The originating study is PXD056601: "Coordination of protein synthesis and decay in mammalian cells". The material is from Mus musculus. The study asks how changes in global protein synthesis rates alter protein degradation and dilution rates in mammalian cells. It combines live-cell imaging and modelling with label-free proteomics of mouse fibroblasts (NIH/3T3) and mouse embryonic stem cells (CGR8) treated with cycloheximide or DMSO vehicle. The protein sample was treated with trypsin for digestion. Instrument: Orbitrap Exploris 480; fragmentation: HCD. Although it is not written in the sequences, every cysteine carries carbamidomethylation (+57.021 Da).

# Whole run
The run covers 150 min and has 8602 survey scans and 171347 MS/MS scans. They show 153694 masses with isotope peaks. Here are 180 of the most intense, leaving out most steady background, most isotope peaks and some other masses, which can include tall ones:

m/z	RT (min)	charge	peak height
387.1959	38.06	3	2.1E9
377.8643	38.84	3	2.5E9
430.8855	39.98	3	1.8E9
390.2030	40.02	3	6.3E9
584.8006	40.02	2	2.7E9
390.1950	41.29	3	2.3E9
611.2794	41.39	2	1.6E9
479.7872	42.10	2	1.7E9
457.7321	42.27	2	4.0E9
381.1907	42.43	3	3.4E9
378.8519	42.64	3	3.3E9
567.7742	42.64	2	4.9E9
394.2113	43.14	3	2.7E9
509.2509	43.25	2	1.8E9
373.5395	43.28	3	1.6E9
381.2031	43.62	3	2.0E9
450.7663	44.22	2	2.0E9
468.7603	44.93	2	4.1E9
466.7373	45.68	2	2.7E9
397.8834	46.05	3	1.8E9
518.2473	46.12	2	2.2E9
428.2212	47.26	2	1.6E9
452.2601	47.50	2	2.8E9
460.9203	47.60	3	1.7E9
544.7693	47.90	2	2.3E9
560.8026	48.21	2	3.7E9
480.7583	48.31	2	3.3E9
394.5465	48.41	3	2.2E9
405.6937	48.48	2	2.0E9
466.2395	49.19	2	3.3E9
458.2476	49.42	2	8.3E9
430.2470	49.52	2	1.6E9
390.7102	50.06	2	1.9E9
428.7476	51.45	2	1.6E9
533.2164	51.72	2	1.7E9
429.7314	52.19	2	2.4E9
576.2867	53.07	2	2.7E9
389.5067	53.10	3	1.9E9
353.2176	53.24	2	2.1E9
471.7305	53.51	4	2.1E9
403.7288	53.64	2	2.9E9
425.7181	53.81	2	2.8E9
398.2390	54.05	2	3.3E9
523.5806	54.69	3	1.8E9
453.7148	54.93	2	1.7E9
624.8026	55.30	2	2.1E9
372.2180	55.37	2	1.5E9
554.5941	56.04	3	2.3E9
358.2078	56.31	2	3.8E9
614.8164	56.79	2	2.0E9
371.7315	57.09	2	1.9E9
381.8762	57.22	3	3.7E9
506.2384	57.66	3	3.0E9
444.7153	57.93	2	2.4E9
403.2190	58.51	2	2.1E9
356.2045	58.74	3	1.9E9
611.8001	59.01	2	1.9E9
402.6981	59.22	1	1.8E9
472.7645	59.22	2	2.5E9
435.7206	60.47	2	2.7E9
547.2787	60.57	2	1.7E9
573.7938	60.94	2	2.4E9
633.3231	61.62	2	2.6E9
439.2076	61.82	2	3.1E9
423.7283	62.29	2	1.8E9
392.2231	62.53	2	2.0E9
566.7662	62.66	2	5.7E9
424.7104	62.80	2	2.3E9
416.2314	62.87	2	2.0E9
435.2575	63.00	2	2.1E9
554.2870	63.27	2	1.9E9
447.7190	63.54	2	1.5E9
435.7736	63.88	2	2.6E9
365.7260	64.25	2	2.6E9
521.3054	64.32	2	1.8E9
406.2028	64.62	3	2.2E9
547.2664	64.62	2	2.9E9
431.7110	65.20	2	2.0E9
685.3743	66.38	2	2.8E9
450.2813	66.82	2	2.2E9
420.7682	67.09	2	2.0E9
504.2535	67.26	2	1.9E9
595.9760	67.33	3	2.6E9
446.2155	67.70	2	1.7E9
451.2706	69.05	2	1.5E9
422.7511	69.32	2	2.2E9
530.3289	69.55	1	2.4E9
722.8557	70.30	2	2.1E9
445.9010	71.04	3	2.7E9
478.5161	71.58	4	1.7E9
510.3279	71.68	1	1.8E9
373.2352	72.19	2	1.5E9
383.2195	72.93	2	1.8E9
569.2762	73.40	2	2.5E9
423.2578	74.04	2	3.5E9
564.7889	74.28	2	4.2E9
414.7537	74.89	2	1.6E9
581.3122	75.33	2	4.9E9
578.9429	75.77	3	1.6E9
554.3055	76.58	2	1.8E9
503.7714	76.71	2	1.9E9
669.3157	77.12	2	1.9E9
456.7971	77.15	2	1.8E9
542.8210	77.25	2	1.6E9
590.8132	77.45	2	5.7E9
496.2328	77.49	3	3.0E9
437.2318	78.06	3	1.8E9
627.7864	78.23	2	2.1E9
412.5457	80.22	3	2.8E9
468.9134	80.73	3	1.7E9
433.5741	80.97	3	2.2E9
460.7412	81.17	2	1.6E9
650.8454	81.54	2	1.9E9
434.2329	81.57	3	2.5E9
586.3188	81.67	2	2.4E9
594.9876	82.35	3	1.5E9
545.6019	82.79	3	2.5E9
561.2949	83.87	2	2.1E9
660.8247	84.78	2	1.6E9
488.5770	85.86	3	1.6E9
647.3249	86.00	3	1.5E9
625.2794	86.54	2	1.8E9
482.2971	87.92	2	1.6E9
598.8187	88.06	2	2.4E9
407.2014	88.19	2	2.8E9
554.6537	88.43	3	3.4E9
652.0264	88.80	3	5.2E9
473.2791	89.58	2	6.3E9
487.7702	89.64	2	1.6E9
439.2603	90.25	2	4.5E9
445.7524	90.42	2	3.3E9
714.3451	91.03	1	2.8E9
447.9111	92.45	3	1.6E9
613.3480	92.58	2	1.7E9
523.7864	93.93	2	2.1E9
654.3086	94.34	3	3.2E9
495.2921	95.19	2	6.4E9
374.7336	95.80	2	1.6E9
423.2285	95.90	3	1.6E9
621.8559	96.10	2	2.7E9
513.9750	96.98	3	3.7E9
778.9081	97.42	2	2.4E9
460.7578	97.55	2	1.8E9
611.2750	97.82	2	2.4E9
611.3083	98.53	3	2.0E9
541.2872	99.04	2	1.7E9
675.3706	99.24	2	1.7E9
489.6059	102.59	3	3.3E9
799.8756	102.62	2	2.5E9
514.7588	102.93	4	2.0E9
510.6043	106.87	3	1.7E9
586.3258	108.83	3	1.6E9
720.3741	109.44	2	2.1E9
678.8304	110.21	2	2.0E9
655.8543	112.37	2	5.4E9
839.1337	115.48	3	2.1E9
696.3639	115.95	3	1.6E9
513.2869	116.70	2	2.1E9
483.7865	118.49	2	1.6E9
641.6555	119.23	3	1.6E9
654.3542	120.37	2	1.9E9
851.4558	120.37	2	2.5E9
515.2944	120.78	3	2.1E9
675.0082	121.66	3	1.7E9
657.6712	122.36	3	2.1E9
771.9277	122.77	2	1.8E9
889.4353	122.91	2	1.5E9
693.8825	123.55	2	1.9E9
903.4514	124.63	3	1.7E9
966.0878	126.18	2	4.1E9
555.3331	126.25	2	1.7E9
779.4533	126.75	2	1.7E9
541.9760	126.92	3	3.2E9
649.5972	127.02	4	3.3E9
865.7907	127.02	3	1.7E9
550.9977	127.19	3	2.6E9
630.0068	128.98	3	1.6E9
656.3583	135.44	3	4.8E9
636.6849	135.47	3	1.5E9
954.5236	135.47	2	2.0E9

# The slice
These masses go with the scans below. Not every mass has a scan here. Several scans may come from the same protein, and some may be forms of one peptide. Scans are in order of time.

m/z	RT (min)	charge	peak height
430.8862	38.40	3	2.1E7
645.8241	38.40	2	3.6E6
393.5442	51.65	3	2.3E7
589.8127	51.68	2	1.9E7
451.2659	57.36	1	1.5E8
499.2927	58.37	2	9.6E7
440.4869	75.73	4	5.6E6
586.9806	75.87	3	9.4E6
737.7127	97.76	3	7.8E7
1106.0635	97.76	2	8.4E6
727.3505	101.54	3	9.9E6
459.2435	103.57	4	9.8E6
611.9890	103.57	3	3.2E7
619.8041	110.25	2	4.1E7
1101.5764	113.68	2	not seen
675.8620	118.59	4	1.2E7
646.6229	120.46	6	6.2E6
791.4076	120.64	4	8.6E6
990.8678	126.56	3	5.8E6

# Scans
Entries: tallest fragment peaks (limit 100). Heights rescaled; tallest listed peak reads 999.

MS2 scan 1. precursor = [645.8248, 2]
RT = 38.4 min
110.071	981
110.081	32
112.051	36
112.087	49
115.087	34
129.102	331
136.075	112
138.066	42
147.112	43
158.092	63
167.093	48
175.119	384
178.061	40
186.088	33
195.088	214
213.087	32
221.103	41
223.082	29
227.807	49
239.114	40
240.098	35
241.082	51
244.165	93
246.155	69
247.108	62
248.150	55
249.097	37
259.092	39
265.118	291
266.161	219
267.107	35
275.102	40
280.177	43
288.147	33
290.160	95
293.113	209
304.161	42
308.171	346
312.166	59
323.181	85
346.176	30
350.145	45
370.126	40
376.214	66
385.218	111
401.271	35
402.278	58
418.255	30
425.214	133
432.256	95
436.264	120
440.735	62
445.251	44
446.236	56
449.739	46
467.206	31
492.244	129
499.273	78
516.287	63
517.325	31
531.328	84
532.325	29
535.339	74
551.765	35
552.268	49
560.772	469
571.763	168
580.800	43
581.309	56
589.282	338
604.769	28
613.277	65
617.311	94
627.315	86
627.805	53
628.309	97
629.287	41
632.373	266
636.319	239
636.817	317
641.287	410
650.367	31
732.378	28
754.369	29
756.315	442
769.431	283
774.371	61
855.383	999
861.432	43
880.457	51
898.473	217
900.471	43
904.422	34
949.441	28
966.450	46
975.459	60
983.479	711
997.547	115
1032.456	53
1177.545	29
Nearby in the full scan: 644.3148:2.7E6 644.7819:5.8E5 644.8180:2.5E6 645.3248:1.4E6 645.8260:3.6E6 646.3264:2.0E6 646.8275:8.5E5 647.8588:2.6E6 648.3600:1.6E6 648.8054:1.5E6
ID: IGHKVDSESYR (99%)
Peak identities: 110.071 is imm(H), 112.087 is imm(R-NH3), 136.075 is imm(Y), 158.092 is y1-NH3, 167.093 is internal-GH-CO, 175.119 is y1, 195.088 is internal-GH, 266.161 is internal-HK, 280.177 is a3, 290.160 is b3-H2O, 308.171 is b3, 323.181 is internal-GHK, 418.255 is b4-H2O, 425.214 is y3, 436.264 is b4, 492.244 is y8(2+), 517.325 is b5-H2O, 535.339 is b5, 551.765 is y9-H2O(2+), 560.772 is y9(2+), 589.282 is y10(2+), 636.817 is p-H2O(2+), 641.287 is y5, 650.367 is b6, 756.315 is y6, 855.383 is y7, 966.450 is y8-NH3, 983.479 is y8

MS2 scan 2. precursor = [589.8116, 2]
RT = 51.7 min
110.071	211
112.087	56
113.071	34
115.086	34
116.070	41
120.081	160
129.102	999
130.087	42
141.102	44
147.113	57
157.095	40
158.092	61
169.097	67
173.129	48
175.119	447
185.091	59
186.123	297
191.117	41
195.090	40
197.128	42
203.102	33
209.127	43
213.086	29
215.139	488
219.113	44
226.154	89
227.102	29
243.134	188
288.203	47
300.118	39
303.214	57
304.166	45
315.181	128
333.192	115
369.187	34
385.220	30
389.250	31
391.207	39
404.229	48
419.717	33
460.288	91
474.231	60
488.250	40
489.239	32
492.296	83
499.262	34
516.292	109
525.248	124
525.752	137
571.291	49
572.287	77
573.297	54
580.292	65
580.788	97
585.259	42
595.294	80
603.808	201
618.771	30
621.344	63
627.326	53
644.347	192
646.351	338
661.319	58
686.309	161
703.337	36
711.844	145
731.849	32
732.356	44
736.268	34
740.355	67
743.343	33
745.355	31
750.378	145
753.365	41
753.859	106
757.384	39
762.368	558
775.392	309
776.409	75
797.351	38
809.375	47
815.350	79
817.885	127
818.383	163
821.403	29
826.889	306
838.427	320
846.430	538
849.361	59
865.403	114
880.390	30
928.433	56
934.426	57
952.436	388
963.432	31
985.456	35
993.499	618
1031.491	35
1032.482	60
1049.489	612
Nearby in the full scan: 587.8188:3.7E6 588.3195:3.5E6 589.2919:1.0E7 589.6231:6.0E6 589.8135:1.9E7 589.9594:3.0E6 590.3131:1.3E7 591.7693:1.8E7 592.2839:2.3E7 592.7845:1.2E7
ID: GKFAEGEATLR (99%)
Peak identities: 112.087 is imm(R-NH3), 120.081 is imm(F), 158.092 is y1-NH3, 169.097 is b2-NH3, 175.119 is y1, 186.123 is b2, 288.203 is y2, 315.181 is b3-H2O, 333.192 is b3, 389.250 is y3, 404.229 is b4, 460.288 is y4, 488.250 is y9-H2O(2+), 572.287 is b6-H2O, 646.351 is y6, 757.384 is y7-H2O, 775.392 is y7, 846.430 is y8, 993.499 is y9

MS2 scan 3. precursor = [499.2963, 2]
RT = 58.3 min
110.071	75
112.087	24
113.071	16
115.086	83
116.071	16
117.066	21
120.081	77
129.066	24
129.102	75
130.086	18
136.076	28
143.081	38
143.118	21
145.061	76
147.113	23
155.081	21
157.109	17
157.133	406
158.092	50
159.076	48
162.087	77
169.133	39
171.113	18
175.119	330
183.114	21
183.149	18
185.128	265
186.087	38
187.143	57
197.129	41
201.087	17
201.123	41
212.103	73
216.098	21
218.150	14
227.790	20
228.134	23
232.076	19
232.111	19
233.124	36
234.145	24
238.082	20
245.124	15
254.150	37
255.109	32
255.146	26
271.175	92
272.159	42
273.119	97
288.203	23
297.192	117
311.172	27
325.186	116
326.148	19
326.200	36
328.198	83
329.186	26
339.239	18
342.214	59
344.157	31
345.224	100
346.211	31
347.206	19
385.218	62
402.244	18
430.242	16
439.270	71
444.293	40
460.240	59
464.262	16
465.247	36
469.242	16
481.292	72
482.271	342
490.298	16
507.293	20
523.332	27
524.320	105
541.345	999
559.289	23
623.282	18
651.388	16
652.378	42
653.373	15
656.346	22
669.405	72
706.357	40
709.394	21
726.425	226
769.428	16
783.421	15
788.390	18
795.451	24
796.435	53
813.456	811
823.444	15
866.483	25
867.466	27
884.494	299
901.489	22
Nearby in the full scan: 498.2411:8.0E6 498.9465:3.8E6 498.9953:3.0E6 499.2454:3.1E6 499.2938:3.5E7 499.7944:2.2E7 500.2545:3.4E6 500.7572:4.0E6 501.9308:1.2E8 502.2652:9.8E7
ID: LASGQPVGLR (90%)
Peak identities: 112.087 is imm(R-NH3), 117.066 is internal-SG-CO, 143.118 is internal-GL-CO, 145.061 is internal-SG, 157.109 is y1-H2O, 157.133 is a2, 158.092 is y1-NH3, 159.076 is internal-AS, 169.133 is internal-PV-CO, 171.113 is internal-GL, 175.119 is y1, 185.128 is b2, 186.087 is internal-GQ, 197.129 is internal-PV, 216.098 is internal-ASG, 254.150 is b3-H2O, 255.109 is internal-SGQ-H2O, 271.175 is y5(2+), 272.159 is b3, 273.119 is internal-SGQ, 288.203 is y2, 311.172 is b4-H2O, 325.186 is internal-QPV, 328.198 is y3-NH3, 329.186 is b4, 344.157 is internal-ASGQ, 345.224 is y3, 444.293 is y4, 524.320 is y5-NH3, 541.345 is y5, 652.378 is y6-NH3, 669.405 is y6, 709.394 is y7-NH3, 726.425 is y7, 795.451 is y8-H2O, 796.435 is y8-NH3, 813.456 is y8, 866.483 is y9-H2O, 867.466 is y9-NH3, 884.494 is y9

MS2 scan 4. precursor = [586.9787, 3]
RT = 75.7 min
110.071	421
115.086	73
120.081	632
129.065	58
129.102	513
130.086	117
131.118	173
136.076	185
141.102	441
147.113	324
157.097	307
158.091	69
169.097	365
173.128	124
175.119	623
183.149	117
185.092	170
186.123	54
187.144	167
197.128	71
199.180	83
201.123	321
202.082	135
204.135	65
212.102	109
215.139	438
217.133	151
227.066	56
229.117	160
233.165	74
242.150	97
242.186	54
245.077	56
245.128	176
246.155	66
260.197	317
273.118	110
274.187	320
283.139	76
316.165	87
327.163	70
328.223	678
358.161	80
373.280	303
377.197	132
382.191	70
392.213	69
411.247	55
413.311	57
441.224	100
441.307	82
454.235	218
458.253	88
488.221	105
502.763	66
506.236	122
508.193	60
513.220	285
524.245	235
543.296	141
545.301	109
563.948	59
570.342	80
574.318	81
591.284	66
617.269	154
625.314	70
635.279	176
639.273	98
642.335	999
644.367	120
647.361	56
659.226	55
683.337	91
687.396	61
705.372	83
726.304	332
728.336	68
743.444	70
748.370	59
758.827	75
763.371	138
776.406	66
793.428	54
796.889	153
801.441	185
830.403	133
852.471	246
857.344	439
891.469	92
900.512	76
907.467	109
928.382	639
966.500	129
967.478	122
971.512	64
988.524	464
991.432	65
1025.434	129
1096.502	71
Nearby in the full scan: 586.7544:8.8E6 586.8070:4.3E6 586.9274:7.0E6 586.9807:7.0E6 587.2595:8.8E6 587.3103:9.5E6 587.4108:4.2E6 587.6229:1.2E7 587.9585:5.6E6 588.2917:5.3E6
ID: VEELKGHNPLPSPWR (99%)
Peak identities: 110.071 is imm(H), 158.091 is y1-NH3, 175.119 is y1, 201.123 is a2, 229.117 is b2, 358.161 is b3, 441.224 is y3-NH3, 454.235 is b8(2+), 458.253 is y3, 502.763 is b9(2+), 625.314 is y5-NH3, 642.335 is y5, 776.406 is b7-NH3, 793.428 is b7, 852.471 is y7, 907.467 is b8, 966.500 is y8
Probable second peptide in the scan: FPAMSDAYDR, 2+, precursor 586.75. Ions: 245.128 is b2, 316.165 is b3, 524.245 is y4, 639.273 is y5, 726.304 is y6, 857.344 is y7, 928.382 is y8, 1025.434 is y9

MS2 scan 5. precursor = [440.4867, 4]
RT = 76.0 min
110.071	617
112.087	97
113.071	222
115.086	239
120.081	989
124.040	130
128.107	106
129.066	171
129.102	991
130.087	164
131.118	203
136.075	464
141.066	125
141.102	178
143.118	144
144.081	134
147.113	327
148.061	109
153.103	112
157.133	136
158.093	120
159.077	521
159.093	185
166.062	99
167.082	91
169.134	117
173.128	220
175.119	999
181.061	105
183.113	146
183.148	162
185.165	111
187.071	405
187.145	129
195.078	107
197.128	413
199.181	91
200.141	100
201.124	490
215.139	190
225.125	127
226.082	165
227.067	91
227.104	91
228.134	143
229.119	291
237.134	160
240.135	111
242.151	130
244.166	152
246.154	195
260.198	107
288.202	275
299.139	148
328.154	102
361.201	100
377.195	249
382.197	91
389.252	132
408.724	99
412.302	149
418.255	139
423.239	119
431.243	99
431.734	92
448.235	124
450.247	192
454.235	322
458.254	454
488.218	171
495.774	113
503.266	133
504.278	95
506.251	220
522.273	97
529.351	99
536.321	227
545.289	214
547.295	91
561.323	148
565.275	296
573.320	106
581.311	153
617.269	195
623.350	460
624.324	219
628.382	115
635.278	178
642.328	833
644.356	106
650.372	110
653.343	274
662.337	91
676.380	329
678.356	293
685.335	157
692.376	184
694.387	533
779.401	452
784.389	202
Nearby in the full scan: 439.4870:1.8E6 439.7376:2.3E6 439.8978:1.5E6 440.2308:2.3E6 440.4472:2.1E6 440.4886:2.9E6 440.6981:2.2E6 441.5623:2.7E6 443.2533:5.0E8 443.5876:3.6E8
The same neutral mass as scan 4, at another charge and at about the same time. Recurring here: scan 4's b2, b8(2+), y1, y3 and y5.
ID: VEELKGHNPLPSPWR (99%)
Peak identities: 110.071 is imm(H), 112.087 is imm(R-NH3), 158.093 is y1-NH3, 159.093 is imm(W), 175.119 is y1, 201.124 is a2, 229.119 is b2, 361.201 is y2, 454.235 is b8(2+), 458.254 is y3, 545.289 is y4, 624.324 is y5-H2O, 642.328 is y5, 692.376 is y12-H2O(2+), 784.389 is b14-NH3(2+)

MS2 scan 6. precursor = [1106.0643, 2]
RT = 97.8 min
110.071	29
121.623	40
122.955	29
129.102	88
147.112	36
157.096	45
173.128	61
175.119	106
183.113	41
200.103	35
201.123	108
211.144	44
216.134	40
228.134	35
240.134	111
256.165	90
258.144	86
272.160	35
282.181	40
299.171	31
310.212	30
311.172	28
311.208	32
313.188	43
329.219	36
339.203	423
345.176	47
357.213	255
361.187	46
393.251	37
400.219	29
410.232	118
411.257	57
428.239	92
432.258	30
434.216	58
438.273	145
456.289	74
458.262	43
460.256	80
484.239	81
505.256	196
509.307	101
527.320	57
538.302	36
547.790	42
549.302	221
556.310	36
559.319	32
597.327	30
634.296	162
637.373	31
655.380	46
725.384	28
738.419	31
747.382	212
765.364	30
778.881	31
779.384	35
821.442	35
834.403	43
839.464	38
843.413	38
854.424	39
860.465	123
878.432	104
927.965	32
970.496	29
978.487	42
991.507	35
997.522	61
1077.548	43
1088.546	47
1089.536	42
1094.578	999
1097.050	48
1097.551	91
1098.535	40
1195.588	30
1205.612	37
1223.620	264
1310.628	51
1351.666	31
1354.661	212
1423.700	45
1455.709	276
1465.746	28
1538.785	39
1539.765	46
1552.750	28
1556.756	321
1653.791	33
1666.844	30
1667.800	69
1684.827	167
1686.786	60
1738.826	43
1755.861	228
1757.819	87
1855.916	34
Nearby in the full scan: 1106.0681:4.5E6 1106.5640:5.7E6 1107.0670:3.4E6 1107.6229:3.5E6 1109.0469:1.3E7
ID: VGVTVAQTTMEPHLLEACVR (99%)
Peak identities: 110.071 is imm(H), 129.102 is a2, 157.096 is b2, 173.128 is internal-VT-CO, 175.119 is y1, 183.113 is internal-VT-H2O, 200.103 is internal-AQ, 201.123 is internal-VT, 240.134 is internal-GVT-H2O, 256.165 is b3, 258.144 is internal-GVT, 272.160 is internal-TVA, 299.171 is internal-VAQ, 329.219 is a4, 339.203 is b4-H2O, 357.213 is b4, 400.219 is internal-TVAQ, 434.216 is y3, 438.273 is b5-H2O, 505.256 is y4, 509.307 is b6-H2O, 527.320 is b6, 634.296 is y5, 637.373 is b7-H2O, 655.380 is b7, 738.419 is b8-H2O, 747.382 is y6, 778.881 is y13(2+), 779.384 is y13(2+)+i, 834.403 is y14-NH3(2+), 839.464 is b9-H2O, 860.465 is y7, 878.432 is y15(2+), 927.965 is y16(2+), 970.496 is b10-H2O, 978.487 is y17(2+), 997.522 is y8, 1077.548 is y9-NH3, 1094.578 is y9, 1097.551 is p-NH3(2+), 1205.612 is y10-H2O, 1223.620 is y10, 1351.666 is b13, 1354.661 is y11, 1455.709 is y12, 1556.756 is y13, 1667.800 is y14-NH3, 1684.827 is y14, 1738.826 is y15-NH3, 1755.861 is y15

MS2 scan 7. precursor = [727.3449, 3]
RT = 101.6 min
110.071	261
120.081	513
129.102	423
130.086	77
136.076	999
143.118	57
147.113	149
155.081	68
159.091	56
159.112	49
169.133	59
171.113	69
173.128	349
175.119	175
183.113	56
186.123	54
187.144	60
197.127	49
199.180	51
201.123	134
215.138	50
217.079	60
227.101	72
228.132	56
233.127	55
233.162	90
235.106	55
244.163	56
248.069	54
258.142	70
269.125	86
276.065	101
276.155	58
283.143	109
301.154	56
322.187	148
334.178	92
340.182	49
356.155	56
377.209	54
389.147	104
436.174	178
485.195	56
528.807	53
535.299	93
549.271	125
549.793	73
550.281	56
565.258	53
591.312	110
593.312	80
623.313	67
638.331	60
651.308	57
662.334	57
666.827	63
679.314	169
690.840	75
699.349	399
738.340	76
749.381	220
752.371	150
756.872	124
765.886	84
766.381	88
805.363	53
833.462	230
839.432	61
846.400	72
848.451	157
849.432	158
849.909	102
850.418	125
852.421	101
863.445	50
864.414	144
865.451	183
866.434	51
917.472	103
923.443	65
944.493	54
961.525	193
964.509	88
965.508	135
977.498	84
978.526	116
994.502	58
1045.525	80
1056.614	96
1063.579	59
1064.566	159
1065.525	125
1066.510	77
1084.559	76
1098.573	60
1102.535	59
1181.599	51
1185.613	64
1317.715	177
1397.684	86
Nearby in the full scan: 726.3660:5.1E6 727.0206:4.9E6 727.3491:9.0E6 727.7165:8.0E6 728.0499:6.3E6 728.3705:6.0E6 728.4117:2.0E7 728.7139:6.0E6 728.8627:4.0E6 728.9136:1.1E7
ID: LGYFSVDPDSHQGQIVFNR as its M+1 isotope (55%); alternatively other (45%)
Peak identities: 110.071 is imm(H), 120.081 is imm(F), 136.076 is imm(Y), 143.118 is a2, 171.113 is b2, 175.119 is y1, 334.178 is b3, 535.299 is y4, 549.793 is y9(2+), 593.312 is y10(2+), 690.840 is y12-NH3(2+), 699.349 is y12(2+), 756.872 is y13(2+), 833.462 is y7, 849.909 is y15(2+), 923.443 is y16(2+), 944.493 is y8-NH3, 961.525 is y8, 1098.573 is y9, 1185.613 is y10, 1397.684 is y12

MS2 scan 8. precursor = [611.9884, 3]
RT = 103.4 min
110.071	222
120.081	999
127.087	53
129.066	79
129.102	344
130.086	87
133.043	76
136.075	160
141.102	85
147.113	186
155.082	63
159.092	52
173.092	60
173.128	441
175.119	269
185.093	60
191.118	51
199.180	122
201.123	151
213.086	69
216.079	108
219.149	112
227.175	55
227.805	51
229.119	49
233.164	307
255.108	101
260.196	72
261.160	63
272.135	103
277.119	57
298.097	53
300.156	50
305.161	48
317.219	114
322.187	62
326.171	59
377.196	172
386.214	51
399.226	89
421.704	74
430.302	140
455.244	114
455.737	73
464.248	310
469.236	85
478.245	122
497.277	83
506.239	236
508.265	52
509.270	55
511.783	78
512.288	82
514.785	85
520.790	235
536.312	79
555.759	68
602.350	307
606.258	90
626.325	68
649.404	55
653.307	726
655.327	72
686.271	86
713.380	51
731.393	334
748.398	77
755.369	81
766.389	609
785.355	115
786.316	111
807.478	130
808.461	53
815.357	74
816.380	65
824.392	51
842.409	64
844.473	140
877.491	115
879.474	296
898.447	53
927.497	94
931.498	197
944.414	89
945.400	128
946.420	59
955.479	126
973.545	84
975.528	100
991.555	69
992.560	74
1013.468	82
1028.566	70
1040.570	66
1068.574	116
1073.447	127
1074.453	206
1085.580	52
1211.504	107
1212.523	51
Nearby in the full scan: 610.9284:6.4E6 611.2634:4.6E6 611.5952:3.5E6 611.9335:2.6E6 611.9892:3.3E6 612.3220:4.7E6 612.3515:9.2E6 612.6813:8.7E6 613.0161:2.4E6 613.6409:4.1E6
ID: DRPKEESLLLFEAMR (99%)
Peak identities: 120.081 is imm(F), 175.119 is y1, 255.108 is b2-NH3, 272.135 is b2, 377.196 is y3, 421.704 is b7(2+), 469.236 is b8-H2O(2+), 478.245 is b8(2+), 506.239 is y4, 626.325 is b5, 653.307 is y5, 755.369 is b6, 766.389 is y6, 824.392 is b7-H2O, 879.474 is y7, 955.479 is b8, 975.528 is y8-NH3, 992.560 is y8, 1040.570 is a9, 1068.574 is b9

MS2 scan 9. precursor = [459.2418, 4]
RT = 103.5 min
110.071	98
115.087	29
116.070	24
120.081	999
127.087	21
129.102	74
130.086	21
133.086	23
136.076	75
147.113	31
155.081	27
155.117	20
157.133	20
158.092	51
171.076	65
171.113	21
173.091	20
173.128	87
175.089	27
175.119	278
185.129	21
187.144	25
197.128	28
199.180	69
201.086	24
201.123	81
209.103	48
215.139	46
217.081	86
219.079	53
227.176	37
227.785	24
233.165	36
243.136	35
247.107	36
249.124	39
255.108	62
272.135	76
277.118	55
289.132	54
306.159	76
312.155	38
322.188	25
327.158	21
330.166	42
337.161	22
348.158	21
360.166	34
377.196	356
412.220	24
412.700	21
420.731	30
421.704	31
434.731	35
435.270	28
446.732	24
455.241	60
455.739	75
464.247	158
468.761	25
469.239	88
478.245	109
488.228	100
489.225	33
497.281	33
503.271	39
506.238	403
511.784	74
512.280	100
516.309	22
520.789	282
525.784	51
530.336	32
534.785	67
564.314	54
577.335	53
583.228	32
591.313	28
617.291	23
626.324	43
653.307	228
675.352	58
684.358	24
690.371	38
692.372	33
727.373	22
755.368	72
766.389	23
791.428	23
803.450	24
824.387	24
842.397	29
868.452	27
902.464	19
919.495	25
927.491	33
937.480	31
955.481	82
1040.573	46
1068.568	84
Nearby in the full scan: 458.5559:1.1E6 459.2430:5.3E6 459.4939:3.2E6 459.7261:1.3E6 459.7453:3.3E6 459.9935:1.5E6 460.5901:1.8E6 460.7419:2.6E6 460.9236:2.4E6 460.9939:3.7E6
Same neutral mass as scan 8, in a different charge state and at about the same time. The peaks in common include that scan's b8, b8(2+), b9, y1, y3, y4, y5 and y6.
ID: DRPKEESLLLFEAMR (99%)
Peak identities: 120.081 is imm(F), 158.092 is y1-NH3, 173.091 is internal-EA-CO, 173.128 is internal-SL-CO, 175.119 is y1, 199.180 is internal-LL-CO, 201.086 is internal-EA, 201.123 is internal-SL, 217.081 is internal-ES, 227.176 is internal-LL, 249.124 is internal-FE-CO, 255.108 is b2-NH3, 272.135 is b2, 277.118 is internal-FE, 289.132 is y2-NH3, 306.159 is y2, 312.155 is internal-ESL-H2O, 327.158 is y5(2+), 330.166 is internal-ESL, 360.166 is y3-NH3, 377.196 is y3, 412.700 is b7-H2O(2+), 421.704 is b7(2+), 469.239 is b8-H2O(2+), 478.245 is b8(2+), 488.228 is y4-H2O, 497.281 is b4, 506.238 is y4, 525.784 is b9-H2O(2+), 534.785 is b9(2+), 626.324 is b5, 653.307 is y5, 684.358 is internal-PKEESL, 727.373 is a6, 755.368 is b6, 766.389 is y6, 824.387 is b7-H2O, 842.397 is b7, 927.491 is a8, 937.480 is b8-H2O, 955.481 is b8, 1040.573 is a9, 1068.568 is b9

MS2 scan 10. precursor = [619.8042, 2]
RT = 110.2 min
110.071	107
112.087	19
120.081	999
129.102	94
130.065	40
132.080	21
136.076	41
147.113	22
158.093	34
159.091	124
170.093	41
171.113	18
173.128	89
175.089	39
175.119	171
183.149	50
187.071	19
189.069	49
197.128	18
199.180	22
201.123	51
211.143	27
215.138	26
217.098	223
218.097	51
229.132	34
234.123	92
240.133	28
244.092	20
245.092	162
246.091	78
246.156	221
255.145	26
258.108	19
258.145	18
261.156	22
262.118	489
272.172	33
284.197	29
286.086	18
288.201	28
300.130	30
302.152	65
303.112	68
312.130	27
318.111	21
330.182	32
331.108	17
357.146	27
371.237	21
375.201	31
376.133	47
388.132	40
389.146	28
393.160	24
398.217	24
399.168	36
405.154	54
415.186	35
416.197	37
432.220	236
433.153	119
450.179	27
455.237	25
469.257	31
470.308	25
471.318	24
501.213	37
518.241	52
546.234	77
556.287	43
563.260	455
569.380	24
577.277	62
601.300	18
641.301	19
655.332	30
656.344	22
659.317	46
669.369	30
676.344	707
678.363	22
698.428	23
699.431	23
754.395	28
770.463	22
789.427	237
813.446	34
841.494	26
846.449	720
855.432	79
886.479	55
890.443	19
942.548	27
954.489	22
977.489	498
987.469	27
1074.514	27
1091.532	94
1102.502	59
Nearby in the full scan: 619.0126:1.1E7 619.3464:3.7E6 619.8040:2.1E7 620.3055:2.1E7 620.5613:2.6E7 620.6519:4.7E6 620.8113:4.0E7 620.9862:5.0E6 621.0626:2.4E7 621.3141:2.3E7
ID: FNMGLLMGEAR (99%)
Peak identities: 112.087 is imm(R-NH3), 120.081 is imm(F), 158.093 is y1-NH3, 171.113 is internal-GL, 175.119 is y1, 187.071 is internal-GE, 189.069 is internal-MG, 218.097 is internal-NM-CO, 229.132 is y2-NH3, 234.123 is a2, 245.092 is b2-NH3, 246.091 is internal-NM, 246.156 is y2, 258.108 is internal-GEA, 262.118 is b2, 284.197 is internal-GLL, 302.152 is internal-MGL, 303.112 is internal-NMG, 318.111 is internal-MGE, 375.201 is y3, 376.133 is b3-NH3, 389.146 is internal-MGEA, 393.160 is b3, 416.197 is internal-NMGL, 432.220 is y4, 433.153 is b4-NH3, 450.179 is b4, 546.234 is b5-NH3, 563.260 is b5, 659.317 is b6-NH3, 676.344 is b6, 789.427 is y7, 846.449 is y8, 977.489 is y9, 1074.514 is y10-NH3, 1091.532 is y10
Probable second peptide in the scan: EKFGAVFLWDTGSSVGEITGHNK, 4+, precursor 620.56. Ions: 147.113 is y1, 258.145 is b2, 261.156 is y2, 398.217 is y3, 455.237 is y4, 556.287 is y5, 669.369 is y6, 855.432 is y8

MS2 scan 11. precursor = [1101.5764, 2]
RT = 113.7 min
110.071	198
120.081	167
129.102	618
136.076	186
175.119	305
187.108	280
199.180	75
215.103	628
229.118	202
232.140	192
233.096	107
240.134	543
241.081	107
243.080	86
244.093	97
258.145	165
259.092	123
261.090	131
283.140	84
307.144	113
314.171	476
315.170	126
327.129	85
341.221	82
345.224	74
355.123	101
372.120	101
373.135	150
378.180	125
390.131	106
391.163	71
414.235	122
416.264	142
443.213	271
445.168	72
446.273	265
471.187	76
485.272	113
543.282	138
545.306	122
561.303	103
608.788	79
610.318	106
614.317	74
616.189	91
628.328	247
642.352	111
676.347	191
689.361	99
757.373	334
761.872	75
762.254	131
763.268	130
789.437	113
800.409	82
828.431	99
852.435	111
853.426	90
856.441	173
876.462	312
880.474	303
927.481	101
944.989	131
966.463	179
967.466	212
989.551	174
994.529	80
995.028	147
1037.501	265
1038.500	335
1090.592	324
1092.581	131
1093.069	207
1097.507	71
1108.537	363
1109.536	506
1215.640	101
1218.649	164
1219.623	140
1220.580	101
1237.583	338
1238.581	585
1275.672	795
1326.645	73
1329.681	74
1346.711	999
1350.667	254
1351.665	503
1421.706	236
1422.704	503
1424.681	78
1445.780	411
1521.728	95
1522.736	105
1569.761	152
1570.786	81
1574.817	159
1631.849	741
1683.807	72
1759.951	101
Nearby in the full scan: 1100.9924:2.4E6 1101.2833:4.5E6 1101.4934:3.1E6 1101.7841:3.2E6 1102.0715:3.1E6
ID: DVVEKGEVAGQTLSLMEQLR (99%)
Peak identities: 175.119 is y1, 187.108 is a2, 215.103 is b2, 229.118 is internal-VE, 240.134 is internal-EK-H2O, 258.145 is internal-EK, 314.171 is b3, 414.235 is internal-VEKG, 416.264 is y3, 443.213 is b4, 545.306 is y4, 610.318 is b6-H2O, 628.328 is b6, 676.347 is y5, 757.373 is b7, 789.437 is y6, 856.441 is b8, 876.462 is y7, 880.474 is y16(2+), 927.481 is b9, 944.989 is y17(2+), 967.466 is b10-NH3, 989.551 is y8, 994.529 is y18(2+), 995.028 is y18(2+)+i, 1090.592 is y9, 1092.581 is p-H2O(2+), 1093.069 is p-NH3(2+), 1218.649 is y10, 1275.672 is y11, 1329.681 is y12-NH3, 1346.711 is y12, 1445.780 is y13, 1574.817 is y14, 1631.849 is y15, 1759.951 is y16
Probable second peptide in the scan: EMEENFALEAANYQDTIGR, 2+, precursor 1100.99. Ions: 232.140 is y2, 261.090 is b2, 345.224 is y3, 390.131 is b3, 446.273 is y4, 561.303 is y5, 689.361 is y6, 966.463 is y8, 1037.501 is y9, 1108.537 is y10, 1237.583 is y11, 1350.667 is y12, 1421.706 is y13

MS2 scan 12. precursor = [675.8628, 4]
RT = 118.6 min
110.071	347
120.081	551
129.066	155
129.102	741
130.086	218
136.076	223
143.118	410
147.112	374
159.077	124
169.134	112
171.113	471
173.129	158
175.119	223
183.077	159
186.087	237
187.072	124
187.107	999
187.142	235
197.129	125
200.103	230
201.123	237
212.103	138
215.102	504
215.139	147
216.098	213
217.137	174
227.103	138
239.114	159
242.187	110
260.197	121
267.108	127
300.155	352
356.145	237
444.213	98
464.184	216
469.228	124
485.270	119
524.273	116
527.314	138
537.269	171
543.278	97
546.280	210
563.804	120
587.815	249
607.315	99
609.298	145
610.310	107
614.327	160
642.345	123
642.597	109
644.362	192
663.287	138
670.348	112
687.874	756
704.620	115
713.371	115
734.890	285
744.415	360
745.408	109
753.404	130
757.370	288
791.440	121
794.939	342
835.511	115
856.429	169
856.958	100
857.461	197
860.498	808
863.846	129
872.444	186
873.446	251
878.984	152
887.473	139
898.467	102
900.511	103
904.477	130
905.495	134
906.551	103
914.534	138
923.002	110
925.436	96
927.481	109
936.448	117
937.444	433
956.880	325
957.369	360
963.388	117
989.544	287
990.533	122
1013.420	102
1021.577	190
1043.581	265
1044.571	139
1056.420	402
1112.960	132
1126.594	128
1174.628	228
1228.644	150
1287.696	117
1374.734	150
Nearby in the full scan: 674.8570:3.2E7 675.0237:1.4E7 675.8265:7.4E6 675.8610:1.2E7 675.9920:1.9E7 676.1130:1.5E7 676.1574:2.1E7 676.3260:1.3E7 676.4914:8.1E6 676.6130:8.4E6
Compared with scan 11, this peptide measures about 498.28 Da heavier. Recurring here: that scan's b2, b7, b8 and b9. Shifted by that mass: scan 11's y3 to 914.534 (y8 here), y4 to 1043.581 (y9 here), y5 to 1174.628 (y10 here), y6 to 1287.696 (y11 here), y7 to 1374.734 (y12 here).
ID: DVVEKGEVAGQTLSLMEQLRGEALK (99%)
Peak identities: 129.102 is y1-H2O, 130.086 is y1-NH3, 147.112 is y1, 187.107 is a2, 215.102 is b2, 242.187 is y2-H2O, 260.197 is y2, 300.155 is internal-EVA, 587.815 is y10(2+), 607.315 is b12(2+), 610.310 is b6-H2O, 644.362 is y11(2+), 687.874 is y12(2+), 744.415 is y13(2+), 753.404 is y21(3+), 757.370 is b7, 794.939 is y14(2+), 856.429 is b8, 878.984 is y16-NH3(2+), 887.473 is y16(2+), 914.534 is y8, 923.002 is y17(2+), 927.481 is b9, 1043.581 is y9, 1174.628 is y10, 1287.696 is y11, 1374.734 is y12
Probable second peptide in the scan: AQPNHDPNTHHCLCGADADLIMLGLATHEPNFTIIR, 6+, precursor 675.82. Ions: 175.119 is y1, 200.103 is b2, 663.287 is b6, 860.498 is y7, 989.544 is y8, 1126.594 is y9

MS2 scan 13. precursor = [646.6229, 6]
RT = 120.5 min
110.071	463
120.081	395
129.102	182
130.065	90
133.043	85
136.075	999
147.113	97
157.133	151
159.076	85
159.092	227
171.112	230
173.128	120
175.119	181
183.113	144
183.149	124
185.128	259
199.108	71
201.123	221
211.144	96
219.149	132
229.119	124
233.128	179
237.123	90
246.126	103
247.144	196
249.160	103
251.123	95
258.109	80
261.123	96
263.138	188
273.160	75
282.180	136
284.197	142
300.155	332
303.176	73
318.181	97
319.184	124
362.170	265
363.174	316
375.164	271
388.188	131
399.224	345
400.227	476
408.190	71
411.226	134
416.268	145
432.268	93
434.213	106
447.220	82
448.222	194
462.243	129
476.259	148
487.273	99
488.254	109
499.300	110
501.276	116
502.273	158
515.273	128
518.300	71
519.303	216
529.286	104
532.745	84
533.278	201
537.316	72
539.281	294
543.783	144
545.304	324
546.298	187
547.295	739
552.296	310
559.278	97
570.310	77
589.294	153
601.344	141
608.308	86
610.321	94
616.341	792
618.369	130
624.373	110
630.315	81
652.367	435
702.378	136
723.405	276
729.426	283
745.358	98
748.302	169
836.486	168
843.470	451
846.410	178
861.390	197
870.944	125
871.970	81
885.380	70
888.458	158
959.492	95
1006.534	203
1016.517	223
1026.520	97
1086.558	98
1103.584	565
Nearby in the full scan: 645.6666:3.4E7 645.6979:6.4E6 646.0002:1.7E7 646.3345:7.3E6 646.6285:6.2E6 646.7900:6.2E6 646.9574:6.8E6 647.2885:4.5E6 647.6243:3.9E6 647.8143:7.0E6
ID: TGDKWCIYPTYDYTHCLCDSIEHITHSLCTK (90%)
Peak identities: 110.071 is imm(H), 129.102 is y1-H2O, 133.043 is imm(C(cam)), 136.075 is imm(Y), 147.113 is y1, 159.076 is b2, 159.092 is imm(W), 408.190 is y3, 608.308 is y5, 745.358 is y6, 748.302 is b6, 846.410 is y7, 861.390 is b7, 959.492 is y8
Probable second peptide in the scan: IAPLAEGALPYNLAELQR, 3+, precursor 647.03. Ions: 175.119 is y1, 185.128 is b2, 282.180 is b3, 303.176 is y2, 545.304 is y4, 616.341 is y5, 652.367 is b7, 723.405 is b8, 729.426 is y6, 836.486 is b9, 843.470 is y7, 1006.534 is y8, 1103.584 is y9

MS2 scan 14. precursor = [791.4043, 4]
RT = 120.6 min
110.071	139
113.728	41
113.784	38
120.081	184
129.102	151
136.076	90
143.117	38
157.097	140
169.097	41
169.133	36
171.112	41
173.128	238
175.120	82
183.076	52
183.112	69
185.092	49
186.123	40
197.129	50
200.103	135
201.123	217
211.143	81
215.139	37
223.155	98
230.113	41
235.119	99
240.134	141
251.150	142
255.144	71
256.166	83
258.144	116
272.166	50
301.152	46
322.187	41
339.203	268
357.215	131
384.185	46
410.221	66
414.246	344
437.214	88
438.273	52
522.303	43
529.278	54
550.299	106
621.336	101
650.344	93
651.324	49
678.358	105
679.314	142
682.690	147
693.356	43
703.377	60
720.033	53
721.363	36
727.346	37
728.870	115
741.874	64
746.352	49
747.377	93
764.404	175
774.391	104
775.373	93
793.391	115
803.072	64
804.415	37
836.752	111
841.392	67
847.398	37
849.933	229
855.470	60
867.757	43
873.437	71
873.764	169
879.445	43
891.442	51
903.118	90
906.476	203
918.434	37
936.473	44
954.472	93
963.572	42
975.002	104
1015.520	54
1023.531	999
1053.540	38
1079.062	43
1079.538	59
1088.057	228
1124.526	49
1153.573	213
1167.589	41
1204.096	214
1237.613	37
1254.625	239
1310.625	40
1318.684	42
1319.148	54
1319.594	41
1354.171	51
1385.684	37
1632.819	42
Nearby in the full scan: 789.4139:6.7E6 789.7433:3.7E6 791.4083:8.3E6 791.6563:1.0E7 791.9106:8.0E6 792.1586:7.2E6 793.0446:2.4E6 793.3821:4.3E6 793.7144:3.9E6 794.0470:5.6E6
Against scan 6, this peptide measures about 951.47 Da heavier. Shared peaks include that scan's b2, b3, b4 and y1. Moved by the same mass, divided by the ion's charge: that scan's y3 to 1385.684 (y12 here), y13(2+) to 1254.625 (y22(2+) here), y15(2+) to 1354.171 (y24(2+) here).
ID: VGVTVAQTTMEPHLLEACVRDVLNDAAPR (99%)
Peak identities: 110.071 is imm(H), 129.102 is a2, 143.117 is internal-VA-CO, 157.097 is b2, 169.097 is internal-AP, 171.112 is internal-VA, 173.128 is internal-VT-CO, 175.120 is y1, 183.112 is internal-VT-H2O, 200.103 is internal-AQ, 201.123 is internal-VT, 223.155 is internal-HL-CO, 230.113 is internal-QT, 235.119 is internal-PH, 240.134 is internal-AAP, 251.150 is internal-HL, 255.144 is y2-NH3, 256.166 is b3, 258.144 is internal-GVT, 272.166 is y2, 301.152 is internal-AQT, 339.203 is b4-H2O, 357.215 is b4, 414.246 is y4, 438.273 is b5-H2O, 529.278 is y5, 650.344 is y17(3+), 682.690 is y18(3+), 693.356 is y12(2+), 728.870 is y13(2+), 793.391 is y14(2+), 803.072 is b22(3+), 836.752 is y22(3+), 849.933 is y15(2+), 855.470 is y8, 879.445 is y23(3+), 903.118 is y24(3+), 906.476 is y16(2+), 975.002 is y17(2+), 1023.531 is y18(2+), 1079.062 is y19-H2O(2+), 1079.538 is y19-NH3(2+), 1088.057 is y19(2+), 1153.573 is y20(2+), 1204.096 is b22(2+), 1254.625 is y22(2+), 1354.171 is y24(2+), 1385.684 is y12

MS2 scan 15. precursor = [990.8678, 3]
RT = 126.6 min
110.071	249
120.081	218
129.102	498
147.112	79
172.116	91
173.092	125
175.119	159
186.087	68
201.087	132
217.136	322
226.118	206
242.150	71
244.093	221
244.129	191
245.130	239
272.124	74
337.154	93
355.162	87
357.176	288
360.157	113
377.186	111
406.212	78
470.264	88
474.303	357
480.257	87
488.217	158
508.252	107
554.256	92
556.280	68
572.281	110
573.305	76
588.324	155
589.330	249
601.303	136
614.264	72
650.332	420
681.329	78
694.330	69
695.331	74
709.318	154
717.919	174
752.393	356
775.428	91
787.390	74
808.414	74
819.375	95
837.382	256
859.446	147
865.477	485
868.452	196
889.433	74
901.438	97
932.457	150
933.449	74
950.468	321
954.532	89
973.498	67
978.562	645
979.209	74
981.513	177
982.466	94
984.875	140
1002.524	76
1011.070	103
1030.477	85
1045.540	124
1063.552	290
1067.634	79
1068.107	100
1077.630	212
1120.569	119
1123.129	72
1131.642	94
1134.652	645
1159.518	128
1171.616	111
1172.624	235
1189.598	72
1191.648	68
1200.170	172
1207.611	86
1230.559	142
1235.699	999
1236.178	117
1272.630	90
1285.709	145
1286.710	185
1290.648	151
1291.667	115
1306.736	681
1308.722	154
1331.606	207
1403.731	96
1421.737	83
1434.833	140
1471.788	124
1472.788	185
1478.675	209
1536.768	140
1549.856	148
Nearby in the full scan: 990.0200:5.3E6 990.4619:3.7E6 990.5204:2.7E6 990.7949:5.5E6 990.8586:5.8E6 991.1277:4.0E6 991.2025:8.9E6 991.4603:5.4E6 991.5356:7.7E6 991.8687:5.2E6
ID: EAATQAHQILGSTIDKATGVLLYDLVSR (99%)
Peak identities: 110.071 is imm(H), 173.092 is a2, 175.119 is y1, 201.087 is b2, 242.150 is internal-QI, 244.129 is a3, 272.124 is b3, 474.303 is y4, 554.256 is b6-H2O, 589.330 is y5, 717.919 is y13(2+), 752.393 is y6, 775.428 is y14(2+), 819.375 is b8-H2O, 837.382 is b8, 859.446 is b17-H2O(2+), 865.477 is y7, 868.452 is b17(2+), 932.457 is b9-H2O, 933.449 is b9-NH3, 950.468 is b9, 954.532 is y18(2+), 978.562 is y8, 1011.070 is y19(2+), 1045.540 is b10-H2O, 1063.552 is b10, 1077.630 is y9, 1120.569 is b11, 1123.129 is y21-NH3(2+), 1131.642 is y21(2+), 1134.652 is y10, 1189.598 is b12-H2O, 1200.170 is y22(2+), 1207.611 is b12, 1235.699 is y11, 1290.648 is b13-H2O, 1306.736 is y12, 1403.731 is b14-H2O, 1421.737 is b14, 1434.833 is y13, 1536.768 is b15, 1549.856 is y14
Probable second peptide in the scan: MLDQLLANGCFDIFTAEENHPFCVK, 3+, precursor 990.46. Ions: 147.112 is y1, 245.130 is b2, 360.157 is b3, 406.212 is y3, 488.217 is b4, 601.303 is b5, 650.332 is y5, 787.390 is y6, 901.438 is y7, 1030.477 is y8, 1159.518 is y9, 1230.559 is y10, 1331.606 is y11, 1478.675 is y12

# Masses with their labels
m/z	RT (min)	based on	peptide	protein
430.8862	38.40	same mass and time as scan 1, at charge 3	IGHKVDSESYR	Enoph1
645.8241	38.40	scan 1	IGHKVDSESYR	Enoph1
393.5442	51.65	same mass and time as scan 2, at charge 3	GKFAEGEATLR	Qars1
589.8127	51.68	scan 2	GKFAEGEATLR	Qars1
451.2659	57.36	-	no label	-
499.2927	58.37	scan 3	LASGQPVGLR	Qars1
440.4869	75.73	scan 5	VEELKGHNPLPSPWR	Qars1
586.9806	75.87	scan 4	VEELKGHNPLPSPWR	Qars1
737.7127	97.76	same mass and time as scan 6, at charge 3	VGVTVAQTTMEPHLLEACVR	Qars1
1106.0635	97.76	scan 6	VGVTVAQTTMEPHLLEACVR	Qars1
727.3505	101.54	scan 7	LGYFSVDPDSHQGQIVFNR as its M+1 isotope (uncertain)	Qars1, if the peptide is right
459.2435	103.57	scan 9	DRPKEESLLLFEAMR	Qars1
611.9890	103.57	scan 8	DRPKEESLLLFEAMR	Qars1
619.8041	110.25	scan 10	FNMGLLMGEAR	Qars1
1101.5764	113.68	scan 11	DVVEKGEVAGQTLSLMEQLR	Qars1
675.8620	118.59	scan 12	DVVEKGEVAGQTLSLMEQLRGEALK	Qars1
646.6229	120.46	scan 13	TGDKWCIYPTYDYTHCLCDSIEHITHSLCTK	Qars1
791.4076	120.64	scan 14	VGVTVAQTTMEPHLLEACVRDVLNDAAPR	Qars1
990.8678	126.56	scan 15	EAATQAHQILGSTIDKATGVLLYDLVSR	Qars1

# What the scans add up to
- Scans 2, 3, 4, 5, 6, 8, 9, 10, 11, 12, 13, 14 and 15: 11 peptides of Glutamine--tRNA ligase (Qars1, Q8BML9). These scans cover residues 35-62, 144-154, 206-230, 362-391, 393-403, 428-458, 539-567 and 630-639 of its 775 residues. Scan 7 may belong here too.